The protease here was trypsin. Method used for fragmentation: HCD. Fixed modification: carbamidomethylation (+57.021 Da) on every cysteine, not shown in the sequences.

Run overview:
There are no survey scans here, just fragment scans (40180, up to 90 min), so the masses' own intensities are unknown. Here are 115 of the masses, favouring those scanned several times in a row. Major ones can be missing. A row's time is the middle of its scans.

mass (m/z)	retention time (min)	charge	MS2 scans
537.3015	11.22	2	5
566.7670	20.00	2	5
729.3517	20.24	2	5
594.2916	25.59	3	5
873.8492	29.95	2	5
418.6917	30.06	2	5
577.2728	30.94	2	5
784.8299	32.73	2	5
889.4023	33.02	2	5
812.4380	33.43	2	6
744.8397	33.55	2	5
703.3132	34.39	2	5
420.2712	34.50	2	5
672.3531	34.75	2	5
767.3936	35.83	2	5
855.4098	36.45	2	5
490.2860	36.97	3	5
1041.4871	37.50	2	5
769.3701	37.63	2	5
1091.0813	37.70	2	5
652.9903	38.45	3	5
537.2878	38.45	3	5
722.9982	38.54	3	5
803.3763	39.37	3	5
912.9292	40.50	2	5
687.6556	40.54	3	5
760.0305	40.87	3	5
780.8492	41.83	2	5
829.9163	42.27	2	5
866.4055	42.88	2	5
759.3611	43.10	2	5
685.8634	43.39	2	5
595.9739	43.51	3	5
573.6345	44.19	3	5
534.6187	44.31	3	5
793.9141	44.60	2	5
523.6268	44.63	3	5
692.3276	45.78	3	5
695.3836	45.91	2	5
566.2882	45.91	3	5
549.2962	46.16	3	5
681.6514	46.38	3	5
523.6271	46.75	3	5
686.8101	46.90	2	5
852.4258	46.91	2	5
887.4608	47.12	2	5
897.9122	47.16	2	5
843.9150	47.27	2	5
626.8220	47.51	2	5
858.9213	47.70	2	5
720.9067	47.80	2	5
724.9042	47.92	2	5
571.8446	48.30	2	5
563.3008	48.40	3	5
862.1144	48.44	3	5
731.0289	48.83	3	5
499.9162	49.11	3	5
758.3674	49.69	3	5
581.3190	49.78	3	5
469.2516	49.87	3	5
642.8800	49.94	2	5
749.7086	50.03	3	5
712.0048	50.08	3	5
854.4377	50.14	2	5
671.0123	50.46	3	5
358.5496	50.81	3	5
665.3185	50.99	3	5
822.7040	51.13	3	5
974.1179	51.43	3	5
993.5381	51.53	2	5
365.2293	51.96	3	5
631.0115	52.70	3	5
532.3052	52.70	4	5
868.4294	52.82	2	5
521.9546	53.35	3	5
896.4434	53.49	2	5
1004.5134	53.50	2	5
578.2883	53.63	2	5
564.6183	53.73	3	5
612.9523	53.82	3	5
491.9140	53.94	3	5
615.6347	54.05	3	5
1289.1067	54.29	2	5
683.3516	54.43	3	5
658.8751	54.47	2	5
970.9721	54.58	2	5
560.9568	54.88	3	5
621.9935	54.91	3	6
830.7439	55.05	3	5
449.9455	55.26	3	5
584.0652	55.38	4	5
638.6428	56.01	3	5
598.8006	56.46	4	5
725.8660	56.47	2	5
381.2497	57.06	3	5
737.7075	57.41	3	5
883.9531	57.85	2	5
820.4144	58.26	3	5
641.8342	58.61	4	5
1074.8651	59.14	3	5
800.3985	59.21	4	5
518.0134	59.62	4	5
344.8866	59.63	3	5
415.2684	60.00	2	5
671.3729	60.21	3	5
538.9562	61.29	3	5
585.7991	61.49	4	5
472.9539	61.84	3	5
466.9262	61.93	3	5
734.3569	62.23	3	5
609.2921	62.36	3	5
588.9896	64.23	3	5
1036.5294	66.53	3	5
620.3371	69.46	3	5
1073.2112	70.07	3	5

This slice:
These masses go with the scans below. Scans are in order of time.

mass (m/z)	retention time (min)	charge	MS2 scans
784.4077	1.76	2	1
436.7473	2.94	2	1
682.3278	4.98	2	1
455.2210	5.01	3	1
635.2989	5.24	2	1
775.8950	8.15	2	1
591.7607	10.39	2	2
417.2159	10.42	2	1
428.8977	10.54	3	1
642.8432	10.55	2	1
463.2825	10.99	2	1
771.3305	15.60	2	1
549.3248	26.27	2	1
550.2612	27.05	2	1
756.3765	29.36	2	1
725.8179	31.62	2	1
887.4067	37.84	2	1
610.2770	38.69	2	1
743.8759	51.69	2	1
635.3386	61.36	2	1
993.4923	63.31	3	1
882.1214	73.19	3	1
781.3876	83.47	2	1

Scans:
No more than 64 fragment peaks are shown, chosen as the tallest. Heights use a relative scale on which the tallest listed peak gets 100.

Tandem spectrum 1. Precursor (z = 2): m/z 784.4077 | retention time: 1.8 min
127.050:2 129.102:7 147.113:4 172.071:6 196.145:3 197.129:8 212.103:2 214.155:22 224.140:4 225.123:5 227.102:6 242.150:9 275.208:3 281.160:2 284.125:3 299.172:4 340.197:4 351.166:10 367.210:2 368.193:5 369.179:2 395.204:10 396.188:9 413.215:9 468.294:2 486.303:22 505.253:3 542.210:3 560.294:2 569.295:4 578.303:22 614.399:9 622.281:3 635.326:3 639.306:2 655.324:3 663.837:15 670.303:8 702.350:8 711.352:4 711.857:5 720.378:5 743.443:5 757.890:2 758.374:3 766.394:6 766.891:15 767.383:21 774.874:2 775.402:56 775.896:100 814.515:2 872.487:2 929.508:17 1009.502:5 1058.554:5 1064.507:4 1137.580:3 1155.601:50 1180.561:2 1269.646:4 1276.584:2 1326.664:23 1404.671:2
Labelled peaks:
129.102,y_1-H2O
147.113,y_1
172.071,internal GN
212.103,internal NP
214.155,a_2
224.140,b_2-H2O
225.123,b_2-NH3
227.102,internal PE
242.150,b_2
275.208,y_2
281.160,b_3-H2O
284.125,internal PEG
299.172,b_3
340.197,internal KPN
395.204,b_4-H2O
396.188,b_4-NH3
413.215,b_4
468.294,y_4-H2O
486.303,y_4
542.210,internal PEGEE
569.295,y_10-H2O++
578.303,y_10++
614.399,y_5
622.281,b_6-NH3
635.326,y_11++
639.306,b_6
655.324,y_12-NH3++
663.837,y_12++
670.303,internal PEGEEK
702.350,b_13-H2O++
711.352,b_13++
711.857,b_13++ isotope
720.378,y_13++
743.443,y_6
775.402,precursor-H2O++
775.896,precursor-NH3++
872.487,y_7
929.508,y_8
1058.554,y_9
1064.507,b_10-H2O
1137.580,y_10-H2O
1155.601,y_10
1269.646,y_11
1276.584,b_12-NH3
1326.664,y_12
1404.671,b_13-NH3
Rank 1: QIGNPEGEEKPNKK
Certainty: 99%
Also possible: nothing close

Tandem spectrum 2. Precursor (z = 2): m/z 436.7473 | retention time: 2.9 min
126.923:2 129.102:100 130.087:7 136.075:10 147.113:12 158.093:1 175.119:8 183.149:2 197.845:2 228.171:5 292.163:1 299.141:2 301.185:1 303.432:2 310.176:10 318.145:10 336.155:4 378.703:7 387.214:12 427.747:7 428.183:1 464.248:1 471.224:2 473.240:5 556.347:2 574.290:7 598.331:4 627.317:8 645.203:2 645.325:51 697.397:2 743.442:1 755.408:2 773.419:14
Labelled peaks:
129.102,y_1-H2O
130.087,y_1-NH3
136.075,Y immonium
147.113,y_1
228.171,b_2
301.185,internal KAT
310.176,y_2
318.145,internal ATY-H2O
336.155,internal ATY
378.703,y_6-NH3++
387.214,y_6++
427.747,precursor-H2O++
428.183,internal TYY
464.248,internal KATY
473.240,y_3
574.290,y_4
627.317,y_5-H2O
645.325,y_5
755.408,y_6-H2O
773.419,y_6
Rank 1: VKATYYK
Certainty: 98%
Also possible: nothing close

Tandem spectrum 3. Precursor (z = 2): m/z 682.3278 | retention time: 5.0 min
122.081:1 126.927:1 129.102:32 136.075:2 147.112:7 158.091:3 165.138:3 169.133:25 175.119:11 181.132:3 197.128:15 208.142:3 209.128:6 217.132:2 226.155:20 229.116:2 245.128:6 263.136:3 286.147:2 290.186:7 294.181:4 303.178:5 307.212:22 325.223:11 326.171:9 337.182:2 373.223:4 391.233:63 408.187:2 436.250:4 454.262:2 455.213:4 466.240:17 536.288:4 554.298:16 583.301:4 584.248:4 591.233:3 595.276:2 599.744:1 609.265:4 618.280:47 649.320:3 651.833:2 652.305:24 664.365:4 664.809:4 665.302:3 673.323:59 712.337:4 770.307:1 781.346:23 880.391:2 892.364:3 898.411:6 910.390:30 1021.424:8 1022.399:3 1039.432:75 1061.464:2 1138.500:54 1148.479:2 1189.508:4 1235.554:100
Labelled peaks:
136.075,Y immonium
158.091,y_1-NH3
169.133,internal PV-CO
175.119,y_1
197.128,internal PV
208.142,b_2-H2O
209.128,b_2-NH3
226.155,b_2
229.116,internal VE
286.147,y_3-NH3
303.178,y_3
307.212,b_3-H2O
325.223,b_3
326.171,internal PVE
436.250,b_4-H2O
454.262,b_4
455.213,internal PVEE
466.240,y_4
618.280,y_11++
652.305,y_6
673.323,precursor-H2O++
781.346,y_7
898.411,b_8
910.390,y_8
1021.424,y_9-H2O
1022.399,y_9-NH3
1039.432,y_9
1138.500,y_10
1235.554,y_11
Rank 1: KPVEEEGEYGAR
Certainty: 99%
Also possible: nothing close

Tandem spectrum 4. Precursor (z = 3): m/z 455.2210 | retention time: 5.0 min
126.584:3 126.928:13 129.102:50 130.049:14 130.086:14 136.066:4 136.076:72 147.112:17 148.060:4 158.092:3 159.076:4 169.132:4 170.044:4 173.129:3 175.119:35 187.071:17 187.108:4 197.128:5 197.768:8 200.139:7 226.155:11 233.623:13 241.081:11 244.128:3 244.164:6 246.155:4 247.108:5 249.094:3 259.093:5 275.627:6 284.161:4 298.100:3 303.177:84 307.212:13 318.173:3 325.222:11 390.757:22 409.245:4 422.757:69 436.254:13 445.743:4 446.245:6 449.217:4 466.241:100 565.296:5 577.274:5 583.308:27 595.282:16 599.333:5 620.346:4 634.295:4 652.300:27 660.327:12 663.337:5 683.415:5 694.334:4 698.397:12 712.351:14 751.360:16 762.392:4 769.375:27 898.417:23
Same neutral mass as scan 3, at another charge and at about the same time. The peaks in common include that scan's b_2, b_3, b_8, y_1, y_3, y_4 and y_6.
Labelled peaks:
136.076,Y immonium
158.092,y_1-NH3
159.076,internal EG-CO
169.132,internal PV-CO
175.119,y_1
187.071,internal EG
197.128,internal PV
226.155,b_2
233.623,y_4++
241.081,internal EE-H2O
246.155,y_2
259.093,internal EE
303.177,y_3
307.212,b_3-H2O
325.222,b_3
436.254,b_4-H2O
449.217,precursor-H2O+++
466.241,y_4
565.296,b_5-H2O
577.274,y_5-H2O
583.308,b_5
595.282,y_5
634.295,y_6-H2O
652.300,y_6
694.334,b_6-H2O
712.351,b_6
751.360,b_7-H2O
769.375,b_7
898.417,b_8
Rank 1: KPVEEEGEYGAR
Certainty: 99%
Also possible: nothing close

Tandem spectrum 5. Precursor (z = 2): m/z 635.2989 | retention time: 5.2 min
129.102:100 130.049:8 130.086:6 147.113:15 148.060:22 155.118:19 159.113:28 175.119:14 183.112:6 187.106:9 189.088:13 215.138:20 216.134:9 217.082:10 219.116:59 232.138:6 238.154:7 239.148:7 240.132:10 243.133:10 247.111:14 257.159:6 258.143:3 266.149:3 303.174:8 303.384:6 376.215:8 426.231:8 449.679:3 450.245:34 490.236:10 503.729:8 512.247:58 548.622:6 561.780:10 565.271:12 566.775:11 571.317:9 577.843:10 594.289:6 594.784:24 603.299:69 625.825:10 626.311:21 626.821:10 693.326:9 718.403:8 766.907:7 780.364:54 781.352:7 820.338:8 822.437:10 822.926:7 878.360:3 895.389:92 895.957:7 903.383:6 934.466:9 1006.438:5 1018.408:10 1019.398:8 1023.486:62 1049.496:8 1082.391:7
Labelled peaks:
175.119,y_1
183.112,b_2-CH4SO
219.116,a_2
232.138,y_2
247.111,b_2
303.174,y_3
426.231,b_4-CH4SO
450.245,y_4
490.236,b_4
503.729,y_9-NH3++
512.247,y_9++
561.780,y_10++
565.271,y_5
603.299,precursor-CH4SO++
693.326,y_6
780.364,y_7
820.338,b_7
878.360,y_8-NH3
895.389,y_8
1023.486,y_9
Rank 1: M(+15.99)VKDSQDFAGR
Certainty: 99%
Also possible: nothing close

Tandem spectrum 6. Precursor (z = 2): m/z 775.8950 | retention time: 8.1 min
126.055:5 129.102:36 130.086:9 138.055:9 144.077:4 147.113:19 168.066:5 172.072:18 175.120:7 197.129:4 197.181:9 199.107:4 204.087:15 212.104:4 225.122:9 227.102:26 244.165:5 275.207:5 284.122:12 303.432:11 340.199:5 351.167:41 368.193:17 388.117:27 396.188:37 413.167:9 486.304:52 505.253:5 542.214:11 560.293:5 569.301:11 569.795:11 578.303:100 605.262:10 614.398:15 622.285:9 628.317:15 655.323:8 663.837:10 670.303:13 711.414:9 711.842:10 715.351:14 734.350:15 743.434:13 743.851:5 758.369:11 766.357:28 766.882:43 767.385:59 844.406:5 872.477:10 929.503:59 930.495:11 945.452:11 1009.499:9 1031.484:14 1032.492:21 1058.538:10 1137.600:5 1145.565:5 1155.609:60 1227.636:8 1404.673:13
Relative to scan 1, this peptide measures about 17.03 Da lighter. The peaks in common include scan 1's y_5, y_6, y_7, y_8, y_9, y_10, y_10++ and y_12++. Shifted by that mass: scan 1's b_2 to 225.122, b_4 to 396.188, b_6 to 622.285.
Labelled peaks:
129.102,y_1-H2O
130.086,y_1-NH3
144.077,internal GN-CO
147.113,y_1
172.072,internal GN
197.129,a_2
199.107,internal PE-CO
212.104,internal NP
225.122,b_2
227.102,internal PE
275.207,y_2
284.122,internal PEG
340.199,internal KPN
368.193,a_4
396.188,b_4
413.167,internal PEGE
486.304,y_4
569.301,y_10-H2O++
569.795,y_10-NH3++
578.303,y_10++
605.262,b_6-NH3
614.398,y_5
622.285,b_6
655.323,y_12-NH3++
663.837,y_12++
670.303,internal PEGEEK
743.434,y_6
766.882,precursor-H2O++
767.385,precursor-NH3++
872.477,y_7
929.503,y_8
1058.538,y_9
1137.600,y_10-H2O
1155.609,y_10
1404.673,b_13
Rank 1: (-17.03)-QIGNPEGEEKPNKK
Certainty: 99%
Also possible: nothing close

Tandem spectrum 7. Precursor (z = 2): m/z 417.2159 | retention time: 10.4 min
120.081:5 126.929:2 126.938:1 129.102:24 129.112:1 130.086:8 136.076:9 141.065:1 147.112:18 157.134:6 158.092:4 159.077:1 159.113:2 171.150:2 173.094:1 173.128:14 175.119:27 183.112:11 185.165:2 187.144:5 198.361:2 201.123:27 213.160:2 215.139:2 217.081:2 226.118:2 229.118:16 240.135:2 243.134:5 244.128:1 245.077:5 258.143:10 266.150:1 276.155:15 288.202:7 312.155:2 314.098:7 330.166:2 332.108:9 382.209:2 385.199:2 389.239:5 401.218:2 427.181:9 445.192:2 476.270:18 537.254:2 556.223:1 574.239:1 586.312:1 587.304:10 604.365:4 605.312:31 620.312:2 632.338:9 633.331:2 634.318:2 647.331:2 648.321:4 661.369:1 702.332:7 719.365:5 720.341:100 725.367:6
Labelled peaks:
129.102,y_1-H2O
130.086,y_1-NH3
147.112,y_1
201.123,a_2
215.139,internal LE-CO
217.081,internal ES
229.118,b_2
243.134,internal LE
245.077,internal DE
258.143,y_2-H2O
276.155,y_2
314.098,internal DES-H2O
330.166,a_3
332.108,internal DES
389.239,y_3
427.181,b_4-H2O
445.192,b_4
476.270,y_4
587.304,y_5-H2O
605.312,y_5
702.332,y_6-H2O
720.341,y_6
Rank 1: IDESLEK
Certainty: 95%
Also possible: nothing close

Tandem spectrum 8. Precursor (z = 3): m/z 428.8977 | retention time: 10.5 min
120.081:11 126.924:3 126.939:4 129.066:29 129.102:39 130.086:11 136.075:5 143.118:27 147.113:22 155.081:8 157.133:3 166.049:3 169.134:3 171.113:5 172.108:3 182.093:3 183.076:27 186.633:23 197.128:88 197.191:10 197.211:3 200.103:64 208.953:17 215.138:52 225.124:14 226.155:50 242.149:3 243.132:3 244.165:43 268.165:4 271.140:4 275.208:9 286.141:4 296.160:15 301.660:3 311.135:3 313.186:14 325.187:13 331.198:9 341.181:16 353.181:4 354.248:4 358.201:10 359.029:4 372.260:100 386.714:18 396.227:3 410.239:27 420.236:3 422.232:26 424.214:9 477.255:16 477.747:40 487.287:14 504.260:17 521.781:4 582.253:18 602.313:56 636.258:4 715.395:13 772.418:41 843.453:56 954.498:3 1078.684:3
Labelled peaks:
129.066,internal AG
129.102,y_1-H2O
130.086,y_1-NH3
143.118,internal GI-CO
147.113,y_1
171.113,internal GI
172.108,internal AQ-CO
186.633,y_3++
200.103,internal AQ
215.138,a_2
225.124,b_2-H2O
226.155,internal PK
242.149,internal AGI
243.132,b_2
271.140,internal AQA
275.208,y_2
286.141,internal GID
296.160,b_3-H2O
301.660,y_5++
313.186,internal IAQ
341.181,internal DPK
354.248,y_3-H2O
358.201,y_6++
372.260,y_3
386.714,y_7++
422.232,y_8++
424.214,b_4-H2O
477.255,y_9-H2O++
477.747,y_9-NH3++
487.287,y_4
521.781,y_10++
602.313,y_5
715.395,y_6
772.418,y_7
843.453,y_8
Rank 1: EIAQAGIDDPKK
Certainty: 70%
Also possible: ELAQAGLDDPKK 30%
Mass alone cannot separate the I and L versions.

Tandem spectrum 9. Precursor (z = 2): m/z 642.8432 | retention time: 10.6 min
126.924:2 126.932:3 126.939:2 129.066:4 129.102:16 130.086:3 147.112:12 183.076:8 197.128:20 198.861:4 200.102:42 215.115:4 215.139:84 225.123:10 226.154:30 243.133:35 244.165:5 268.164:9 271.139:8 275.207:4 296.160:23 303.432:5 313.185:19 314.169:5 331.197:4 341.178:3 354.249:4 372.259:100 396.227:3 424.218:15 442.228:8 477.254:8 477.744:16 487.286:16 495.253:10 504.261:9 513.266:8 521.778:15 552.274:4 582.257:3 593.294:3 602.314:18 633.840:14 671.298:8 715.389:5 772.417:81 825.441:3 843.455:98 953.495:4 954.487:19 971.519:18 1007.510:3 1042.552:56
Labelled peaks:
129.066,internal AG
129.102,y_1-H2O
130.086,y_1-NH3
147.112,y_1
200.102,internal AQ
215.139,a_2
225.123,b_2-H2O
226.154,internal PK
243.133,b_2
271.139,internal AQA
275.207,y_2
296.160,b_3-H2O
313.185,internal IAQ
314.169,b_3
341.178,internal DPK
354.249,y_3-H2O
372.259,y_3
424.218,b_4-H2O
442.228,b_4
477.254,y_9-H2O++
477.744,y_9-NH3++
487.286,y_4
495.253,b_5-H2O
513.266,b_5
521.778,y_10++
552.274,b_6-H2O
602.314,y_5
633.840,precursor-H2O++
772.417,y_7
825.441,y_8-H2O
843.455,y_8
953.495,y_9-H2O
954.487,y_9-NH3
971.519,y_9
1042.552,y_10
Rank 1: EIAQAGIDDPKK
Certainty: 70%
Also possible: ELAQAGLDDPKK 30%
Mass alone cannot separate the I and L versions.

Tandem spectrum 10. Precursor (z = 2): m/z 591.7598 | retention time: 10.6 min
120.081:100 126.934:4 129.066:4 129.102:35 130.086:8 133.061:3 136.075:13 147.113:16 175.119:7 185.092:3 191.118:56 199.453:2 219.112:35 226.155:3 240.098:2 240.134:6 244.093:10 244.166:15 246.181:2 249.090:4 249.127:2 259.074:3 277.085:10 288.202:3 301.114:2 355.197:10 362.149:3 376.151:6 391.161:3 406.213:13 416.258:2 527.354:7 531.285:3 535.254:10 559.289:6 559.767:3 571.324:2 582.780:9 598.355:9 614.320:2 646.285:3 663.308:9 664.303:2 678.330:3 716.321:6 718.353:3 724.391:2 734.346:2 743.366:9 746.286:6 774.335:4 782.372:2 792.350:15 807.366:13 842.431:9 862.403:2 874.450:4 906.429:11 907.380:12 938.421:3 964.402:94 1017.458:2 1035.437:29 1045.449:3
Labelled peaks:
120.081,F immonium
129.066,internal AG
129.102,y_1-H2O
130.086,y_1-NH3
147.113,y_1
191.118,a_2
219.112,b_2
244.093,internal AGD
246.181,y_2
391.161,b_4
406.213,y_3
535.254,y_4
646.285,y_5-NH3
663.308,y_5
774.335,y_6-H2O
792.350,y_6
907.380,y_7
964.402,y_8
1035.437,y_9
Rank 1: FAGDEQECVK
Certainty: 99%
Also possible: nothing close
Likely co-fragmented peptide: M(+15.99)EVEM(+15.99)DQIR/2 at m/z 591.76, with y_1 175.119, b_2 277.085, y_2 288.202, b_3 376.151, y_3 416.258, y_4 531.285, y_6 807.366, y_7 906.429

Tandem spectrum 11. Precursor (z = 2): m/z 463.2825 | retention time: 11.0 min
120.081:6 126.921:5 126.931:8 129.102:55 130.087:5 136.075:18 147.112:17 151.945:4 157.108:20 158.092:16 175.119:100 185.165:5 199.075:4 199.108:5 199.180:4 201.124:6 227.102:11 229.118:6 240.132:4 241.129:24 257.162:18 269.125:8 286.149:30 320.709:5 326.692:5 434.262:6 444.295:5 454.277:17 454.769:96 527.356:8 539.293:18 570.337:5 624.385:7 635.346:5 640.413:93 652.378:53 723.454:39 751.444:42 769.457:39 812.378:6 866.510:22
Labelled peaks:
157.108,y_1-H2O
158.092,y_1-NH3
175.119,y_1
199.108,internal EP-CO
227.102,internal EP
257.162,y_2-NH3
269.125,b_2-NH3
286.149,b_2
320.709,y_6++
326.692,b_6++
444.295,y_4
454.277,precursor-H2O++
454.769,precursor-NH3++
539.293,b_5
624.385,a_6
635.346,b_6-NH3
640.413,y_6
652.378,b_6
723.454,a_7
751.444,b_7
769.457,y_7
Rank 1: REPVGLVR
Certainty: 99%
Also possible: nothing close

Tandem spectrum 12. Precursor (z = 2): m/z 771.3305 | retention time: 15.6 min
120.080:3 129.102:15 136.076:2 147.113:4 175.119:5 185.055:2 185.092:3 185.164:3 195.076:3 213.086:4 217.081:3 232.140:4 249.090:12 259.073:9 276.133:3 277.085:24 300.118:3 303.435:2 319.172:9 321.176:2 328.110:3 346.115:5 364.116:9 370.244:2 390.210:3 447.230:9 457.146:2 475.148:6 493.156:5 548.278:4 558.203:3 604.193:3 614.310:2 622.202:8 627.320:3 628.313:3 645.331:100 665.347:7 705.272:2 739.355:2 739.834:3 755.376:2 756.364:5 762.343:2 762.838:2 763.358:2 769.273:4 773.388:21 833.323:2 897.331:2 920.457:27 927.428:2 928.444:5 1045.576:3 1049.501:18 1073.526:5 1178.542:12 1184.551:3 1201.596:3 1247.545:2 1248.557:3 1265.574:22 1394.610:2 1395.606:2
Labelled peaks:
120.080,F immonium
175.119,y_1
213.086,b_2-CH4SO
217.081,internal ES
232.140,y_2
249.090,a_2
259.073,b_2-H2O
276.133,internal FQ
277.085,b_2
300.118,b_3-CH4SO
319.172,y_3
364.116,b_3
390.210,y_4
447.230,y_5
475.148,b_4-H2O
493.156,b_4
548.278,y_6
558.203,b_5-CH4SO
604.193,b_5-H2O
622.202,b_5
627.320,y_7-H2O
645.331,y_7
705.272,b_6-CH4SO
755.376,y_8-H2O
756.364,y_8-NH3
769.273,b_6
773.388,y_8
897.331,b_7
920.457,y_9
1049.501,y_10
1178.542,y_11
1248.557,y_12-NH3
1265.574,y_12
1394.610,y_13
1395.606,y_13 isotope
Rank 1: M(+15.99)ESEEFQPTGASGR
Certainty: 99%
Also possible: nothing close

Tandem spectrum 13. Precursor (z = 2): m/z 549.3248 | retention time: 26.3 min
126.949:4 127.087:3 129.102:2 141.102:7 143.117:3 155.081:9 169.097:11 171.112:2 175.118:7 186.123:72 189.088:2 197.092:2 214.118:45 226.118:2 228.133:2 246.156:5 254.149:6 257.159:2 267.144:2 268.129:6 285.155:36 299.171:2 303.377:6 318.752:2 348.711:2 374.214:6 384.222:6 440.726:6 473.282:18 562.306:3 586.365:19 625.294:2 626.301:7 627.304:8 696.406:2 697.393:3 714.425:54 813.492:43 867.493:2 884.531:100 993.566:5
Labelled peaks:
143.117,internal VA-CO
171.112,internal VA
175.118,y_1
186.123,a_2
197.092,b_2-NH3
214.118,b_2
228.133,internal VQ
246.156,y_2
257.159,a_3
267.144,b_3-H2O
268.129,b_3-NH3
285.155,b_3
299.171,internal AVQ
374.214,y_3
384.222,b_4
473.282,y_4
586.365,y_5
697.393,y_6-NH3
714.425,y_6
813.492,y_7
884.531,y_8
Rank 1: NVAVQIVQAR
Certainty: 99%
Also possible: nothing close

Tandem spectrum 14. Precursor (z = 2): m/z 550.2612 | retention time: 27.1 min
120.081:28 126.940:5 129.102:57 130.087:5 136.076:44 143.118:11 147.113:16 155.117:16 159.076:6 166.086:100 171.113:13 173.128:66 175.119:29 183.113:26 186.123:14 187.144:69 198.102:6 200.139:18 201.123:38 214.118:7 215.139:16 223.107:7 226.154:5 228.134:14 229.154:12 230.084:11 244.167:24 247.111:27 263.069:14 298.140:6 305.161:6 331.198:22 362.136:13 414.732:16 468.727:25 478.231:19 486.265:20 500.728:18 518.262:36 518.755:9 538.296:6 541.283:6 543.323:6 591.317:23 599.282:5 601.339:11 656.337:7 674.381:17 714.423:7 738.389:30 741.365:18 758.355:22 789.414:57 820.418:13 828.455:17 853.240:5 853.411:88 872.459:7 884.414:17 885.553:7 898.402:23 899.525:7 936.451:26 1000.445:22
Labelled peaks:
120.081,F immonium
129.102,y_1-H2O
130.087,y_1-NH3
147.113,y_1
183.113,b_2-CH4SO
226.154,y_2-H2O
244.167,y_2
247.111,b_2
298.140,b_3-CH4SO
331.198,y_3
362.136,b_3
468.727,y_8-CH4SO++
478.231,y_4
500.728,y_8++
518.262,precursor-CH4SO++
591.317,y_5
738.389,y_6
789.414,y_7-CH4SO
853.411,y_7
936.451,y_8-CH4SO
1000.445,y_8
Rank 1: VM(+15.99)DFLM(+15.99)SPK
Certainty: 99%
Also possible: nothing close

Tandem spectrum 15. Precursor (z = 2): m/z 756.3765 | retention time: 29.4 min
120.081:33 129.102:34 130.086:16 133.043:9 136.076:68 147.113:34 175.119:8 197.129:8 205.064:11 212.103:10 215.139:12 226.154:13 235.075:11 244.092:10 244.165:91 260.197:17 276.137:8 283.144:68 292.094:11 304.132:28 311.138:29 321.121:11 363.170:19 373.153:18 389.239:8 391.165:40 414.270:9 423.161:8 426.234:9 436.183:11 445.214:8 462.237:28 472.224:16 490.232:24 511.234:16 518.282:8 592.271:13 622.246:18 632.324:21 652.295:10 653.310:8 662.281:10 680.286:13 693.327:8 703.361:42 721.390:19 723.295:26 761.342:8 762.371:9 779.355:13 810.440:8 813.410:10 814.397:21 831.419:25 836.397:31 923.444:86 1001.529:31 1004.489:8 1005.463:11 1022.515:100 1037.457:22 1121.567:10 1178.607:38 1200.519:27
Labelled peaks:
129.102,y_1-H2O
130.086,y_1-NH3
136.076,Y immonium
147.113,y_1
205.064,internal M(+15.99)G
226.154,y_2-H2O
235.075,internal SM(+15.99)
244.165,y_2
292.094,internal SM(+15.99)G
304.132,internal M(+15.99)GV
363.170,a_4
373.153,b_4-H2O
391.165,b_4
414.270,y_4
426.234,b_5-CH4SO
462.237,a_5
472.224,b_5-H2O
490.232,b_5
721.390,y_7
923.444,y_9
1022.515,y_10
1178.607,y_12
Rank 1: VSM(+15.99)GVVSDGSYGIPK
Certainty: 99%
Also possible: nothing close

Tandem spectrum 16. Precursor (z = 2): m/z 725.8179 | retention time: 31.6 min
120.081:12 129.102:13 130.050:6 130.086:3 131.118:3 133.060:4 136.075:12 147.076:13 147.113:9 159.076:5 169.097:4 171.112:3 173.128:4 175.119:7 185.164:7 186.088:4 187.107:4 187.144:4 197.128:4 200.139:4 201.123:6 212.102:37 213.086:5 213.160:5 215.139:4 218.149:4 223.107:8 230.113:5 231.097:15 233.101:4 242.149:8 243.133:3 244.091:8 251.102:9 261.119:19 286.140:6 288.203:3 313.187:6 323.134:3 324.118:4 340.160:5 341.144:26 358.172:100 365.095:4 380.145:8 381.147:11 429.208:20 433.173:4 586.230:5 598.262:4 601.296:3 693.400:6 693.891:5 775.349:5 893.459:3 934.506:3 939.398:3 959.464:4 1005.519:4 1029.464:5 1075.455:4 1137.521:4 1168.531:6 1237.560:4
Labelled peaks:
130.050,y_1-NH3
147.076,y_1
244.091,y_2-NH3
261.119,y_2
286.140,b_3
340.160,y_3-H2O
341.144,y_3-NH3
358.172,y_3
365.095,internal M(+15.99)GC
429.208,y_4
433.173,b_4
586.230,b_6-CH4SO
601.296,y_6
1029.464,b_11-CH4SO
1075.455,b_11-H2O
Rank 1: GDLM(+15.99)GCSITAAPNQ
Certainty: 99%
Also possible: nothing close

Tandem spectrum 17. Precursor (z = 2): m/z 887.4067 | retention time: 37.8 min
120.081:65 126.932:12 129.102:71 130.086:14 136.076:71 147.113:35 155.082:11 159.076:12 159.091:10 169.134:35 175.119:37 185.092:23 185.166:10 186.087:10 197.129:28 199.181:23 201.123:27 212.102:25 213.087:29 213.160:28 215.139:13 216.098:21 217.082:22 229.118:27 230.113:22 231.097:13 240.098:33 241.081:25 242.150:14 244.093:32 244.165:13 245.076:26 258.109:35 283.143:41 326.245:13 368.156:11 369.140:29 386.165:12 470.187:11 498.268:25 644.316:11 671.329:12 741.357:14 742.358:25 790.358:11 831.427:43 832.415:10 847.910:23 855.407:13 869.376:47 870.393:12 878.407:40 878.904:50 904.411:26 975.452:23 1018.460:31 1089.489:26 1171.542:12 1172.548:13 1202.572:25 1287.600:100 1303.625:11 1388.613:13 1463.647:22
Labelled peaks:
120.081,F immonium
129.102,y_1-H2O
130.086,y_1-NH3
136.076,Y immonium
147.113,y_1
155.082,internal PG
159.076,internal SA
216.098,internal GSA
230.113,a_2
240.098,b_2-H2O
241.081,b_2-NH3
244.093,internal AGD
258.109,b_2
368.156,b_3-H2O
369.140,b_3-NH3
386.165,b_3
470.187,b_4-NH3
498.268,y_4
644.316,y_13++
741.357,y_7
870.393,b_9
878.407,precursor-H2O++
878.904,precursor-NH3++
904.411,y_8
975.452,y_9
1172.548,y_12-H2O
1287.600,y_13
Rank 1: QEQTPGSAAYAGDFGFK
Certainty: 99%
Also possible: nothing close

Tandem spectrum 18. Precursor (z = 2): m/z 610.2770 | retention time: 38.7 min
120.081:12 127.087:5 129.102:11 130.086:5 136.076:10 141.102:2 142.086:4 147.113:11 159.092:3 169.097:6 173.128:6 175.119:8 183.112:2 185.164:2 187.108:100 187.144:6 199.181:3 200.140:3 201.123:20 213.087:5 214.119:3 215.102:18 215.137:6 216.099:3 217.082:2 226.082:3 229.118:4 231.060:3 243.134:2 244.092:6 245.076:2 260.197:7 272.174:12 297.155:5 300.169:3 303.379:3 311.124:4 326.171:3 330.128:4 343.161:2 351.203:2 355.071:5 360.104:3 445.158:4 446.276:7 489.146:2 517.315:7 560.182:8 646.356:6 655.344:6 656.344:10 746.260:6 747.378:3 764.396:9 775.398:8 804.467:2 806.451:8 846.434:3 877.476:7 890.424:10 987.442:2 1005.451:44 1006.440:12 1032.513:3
Labelled peaks:
129.102,y_1-H2O
130.086,y_1-NH3
147.113,y_1
159.092,W immonium
187.108,a_2
215.102,b_2
217.082,internal DE-CO
231.060,internal DD
245.076,internal DE
260.197,y_2
272.174,internal WI-CO
300.169,internal WI
330.128,b_3
360.104,internal DDE
445.158,b_4
446.276,y_3
489.146,internal DDEE
517.315,y_4
646.356,y_5
775.398,y_6
890.424,y_7
987.442,y_8-H2O
1005.451,y_8
Rank 1: DVDDEEAWIK
Certainty: 99%
Also possible: nothing close
Likely co-fragmented peptide: ENVLGGEGIGFK/2 at m/z 610.32, with b_2 244.092, b_3 343.161, y_3 351.203, y_8 764.396, y_9 877.476

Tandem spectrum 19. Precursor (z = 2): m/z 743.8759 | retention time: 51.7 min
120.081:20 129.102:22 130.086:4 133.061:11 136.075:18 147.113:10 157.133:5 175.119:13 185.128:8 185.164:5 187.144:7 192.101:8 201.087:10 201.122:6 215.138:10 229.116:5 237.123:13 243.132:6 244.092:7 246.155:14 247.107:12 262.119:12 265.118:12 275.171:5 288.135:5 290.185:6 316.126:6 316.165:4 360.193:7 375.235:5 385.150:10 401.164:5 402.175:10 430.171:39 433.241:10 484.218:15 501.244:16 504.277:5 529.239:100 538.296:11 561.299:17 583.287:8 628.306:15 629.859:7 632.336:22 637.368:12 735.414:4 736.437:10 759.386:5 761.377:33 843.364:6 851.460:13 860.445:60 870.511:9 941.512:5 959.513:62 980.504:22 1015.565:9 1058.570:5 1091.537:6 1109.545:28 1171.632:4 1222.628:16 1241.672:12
Labelled peaks:
136.075,Y immonium
175.119,y_1
237.123,a_2
247.107,b_2-H2O
265.118,b_2
360.193,b_3-H2O
375.235,y_3
538.296,y_4
637.368,y_5
736.437,y_6
851.460,y_7
980.504,y_8
1091.537,y_9-H2O
1109.545,y_9
1222.628,y_10
Rank 1: YTIEEDVVYSIR
Certainty: 99%
Also possible: nothing close

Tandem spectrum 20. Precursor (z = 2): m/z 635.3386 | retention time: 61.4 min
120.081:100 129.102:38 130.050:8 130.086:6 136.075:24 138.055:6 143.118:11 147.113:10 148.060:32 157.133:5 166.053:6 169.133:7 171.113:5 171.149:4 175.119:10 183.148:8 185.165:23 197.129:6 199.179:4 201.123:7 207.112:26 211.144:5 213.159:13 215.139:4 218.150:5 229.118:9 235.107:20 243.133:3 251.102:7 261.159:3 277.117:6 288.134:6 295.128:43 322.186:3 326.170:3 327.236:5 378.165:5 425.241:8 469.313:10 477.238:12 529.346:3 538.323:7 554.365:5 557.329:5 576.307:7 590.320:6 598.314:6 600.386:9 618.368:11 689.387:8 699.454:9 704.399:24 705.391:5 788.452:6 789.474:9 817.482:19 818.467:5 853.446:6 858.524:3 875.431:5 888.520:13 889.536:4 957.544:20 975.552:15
Labelled peaks:
120.081,F immonium
130.050,y_1-H2O
148.060,y_1
201.123,internal VT
207.112,internal SF-CO
211.144,b_2-NH3
235.107,internal SF
261.159,internal FI
277.117,y_2-H2O
295.128,y_2
327.236,b_3
378.165,internal TEF
477.238,internal VTEF
557.329,b_5
704.399,b_6
817.482,b_7
888.520,b_8
957.544,b_9-H2O
975.552,b_9
Rank 1: KVVTEFIASFE
Certainty: 99%
Also possible: nothing close

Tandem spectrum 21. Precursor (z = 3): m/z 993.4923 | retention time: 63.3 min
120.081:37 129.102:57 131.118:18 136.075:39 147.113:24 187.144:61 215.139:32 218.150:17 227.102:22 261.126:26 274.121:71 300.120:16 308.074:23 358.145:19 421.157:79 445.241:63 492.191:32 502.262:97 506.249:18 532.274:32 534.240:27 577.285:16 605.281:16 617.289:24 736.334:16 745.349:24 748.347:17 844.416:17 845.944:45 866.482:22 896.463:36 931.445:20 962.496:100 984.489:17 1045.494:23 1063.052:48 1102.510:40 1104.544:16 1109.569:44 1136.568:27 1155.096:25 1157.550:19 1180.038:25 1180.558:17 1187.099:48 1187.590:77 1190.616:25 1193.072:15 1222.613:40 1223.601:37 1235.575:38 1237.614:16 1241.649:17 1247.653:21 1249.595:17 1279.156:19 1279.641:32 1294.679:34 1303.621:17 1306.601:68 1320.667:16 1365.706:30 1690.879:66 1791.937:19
Labelled peaks:
120.081,F immonium
136.075,Y immonium
300.120,b_3-H2O
502.262,y_4
617.289,y_5
745.349,y_6
844.416,y_7
931.445,y_8
1045.494,y_9
1102.510,y_10
1249.595,y_11
1306.601,y_12
Rank 1: TSEPGNYGKGNLGLGLIGFGNSVQDPETR as its M+1 isotope
Certainty: 65%
Also possible: TSEPGN(+0.98)YGKGNLGLGLIGFGNSVQDPETR 15%; TSEPGNYGKGN(+0.98)LGLGLIGFGNSVQDPETR 10%
The extra dalton could be deamidation or an isotope peak.

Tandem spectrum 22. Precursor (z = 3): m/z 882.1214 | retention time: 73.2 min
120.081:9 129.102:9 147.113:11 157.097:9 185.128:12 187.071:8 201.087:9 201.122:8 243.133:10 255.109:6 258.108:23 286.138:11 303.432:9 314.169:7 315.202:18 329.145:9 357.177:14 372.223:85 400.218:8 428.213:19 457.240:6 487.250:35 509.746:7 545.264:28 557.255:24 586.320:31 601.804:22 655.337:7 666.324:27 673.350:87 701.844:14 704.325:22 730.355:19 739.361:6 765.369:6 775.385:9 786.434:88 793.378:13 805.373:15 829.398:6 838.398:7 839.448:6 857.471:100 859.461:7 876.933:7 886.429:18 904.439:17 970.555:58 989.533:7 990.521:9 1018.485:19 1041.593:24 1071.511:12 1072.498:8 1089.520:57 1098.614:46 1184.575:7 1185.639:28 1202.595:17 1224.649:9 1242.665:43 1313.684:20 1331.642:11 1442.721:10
Labelled peaks:
120.081,F immonium
129.102,a_2
147.113,y_1
157.097,b_2
185.128,internal AL
187.071,internal GE
201.087,internal EA
201.122,y_2-NH3
243.133,internal LE
258.108,internal GEA
286.138,b_3
314.169,internal ALE
315.202,y_3
329.145,internal GEAA
357.177,b_4
372.223,y_4
400.218,a_5
428.213,b_5
487.250,y_5
557.255,b_6
586.320,y_6
655.337,y_7-H2O
673.350,y_7
704.325,b_7
786.434,y_8
805.373,b_8
857.471,y_9
886.429,b_9-H2O
904.439,b_9
970.555,y_10
1018.485,b_10
1041.593,y_11
1071.511,b_11-H2O
1072.498,b_11-NH3
1089.520,b_11
1098.614,y_12
1185.639,y_13
1202.595,b_12
1224.649,y_14-H2O
1242.665,y_14
1331.642,b_13
Rank 1: VGEAAEFTVNALEAGSGALALSVDGPAK
Certainty: 99%
Also possible: nothing close

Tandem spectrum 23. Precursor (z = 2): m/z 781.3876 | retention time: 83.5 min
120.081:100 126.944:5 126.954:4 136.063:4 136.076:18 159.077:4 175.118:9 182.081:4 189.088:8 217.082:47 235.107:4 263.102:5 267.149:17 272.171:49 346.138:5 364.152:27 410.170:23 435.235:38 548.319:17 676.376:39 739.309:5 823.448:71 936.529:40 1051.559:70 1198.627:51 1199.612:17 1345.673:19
Labelled peaks:
120.081,F immonium
136.076,Y immonium
175.118,y_1
189.088,a_2
217.082,b_2
235.107,internal DF-CO
263.102,internal DF
272.171,y_2
346.138,b_3-H2O
364.152,b_3
410.170,internal DFF
435.235,y_3
548.319,y_4
676.376,y_5
823.448,y_6
936.529,y_7
1051.559,y_8
1198.627,y_9
Rank 1: TDFFDLFQLYPR
Certainty: 99%
Also possible: nothing close

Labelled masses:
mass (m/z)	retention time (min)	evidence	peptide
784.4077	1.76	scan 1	QIGNPEGEEKPNKK
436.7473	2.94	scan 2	VKATYYK
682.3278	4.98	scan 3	KPVEEEGEYGAR
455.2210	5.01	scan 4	KPVEEEGEYGAR
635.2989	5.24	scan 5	M(+15.99)VKDSQDFAGR
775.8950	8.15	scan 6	(-17.03)-QIGNPEGEEKPNKK
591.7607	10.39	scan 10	FAGDEQECVK
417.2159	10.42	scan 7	IDESLEK
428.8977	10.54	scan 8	EIAQAGIDDPKK (I or L uncertain)
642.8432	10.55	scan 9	EIAQAGIDDPKK (I or L uncertain)
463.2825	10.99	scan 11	REPVGLVR
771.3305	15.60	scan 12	M(+15.99)ESEEFQPTGASGR
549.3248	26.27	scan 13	NVAVQIVQAR
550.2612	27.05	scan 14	VM(+15.99)DFLM(+15.99)SPK
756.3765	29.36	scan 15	VSM(+15.99)GVVSDGSYGIPK
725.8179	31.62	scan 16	GDLM(+15.99)GCSITAAPNQ
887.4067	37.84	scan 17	QEQTPGSAAYAGDFGFK
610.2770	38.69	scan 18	DVDDEEAWIK
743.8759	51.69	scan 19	YTIEEDVVYSIR
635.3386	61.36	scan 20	KVVTEFIASFE
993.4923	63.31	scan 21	TSEPGNYGKGNLGLGLIGFGNSVQDPETR as its M+1 isotope (uncertain)
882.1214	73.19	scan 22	VGEAAEFTVNALEAGSGALALSVDGPAK
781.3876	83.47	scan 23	TDFFDLFQLYPR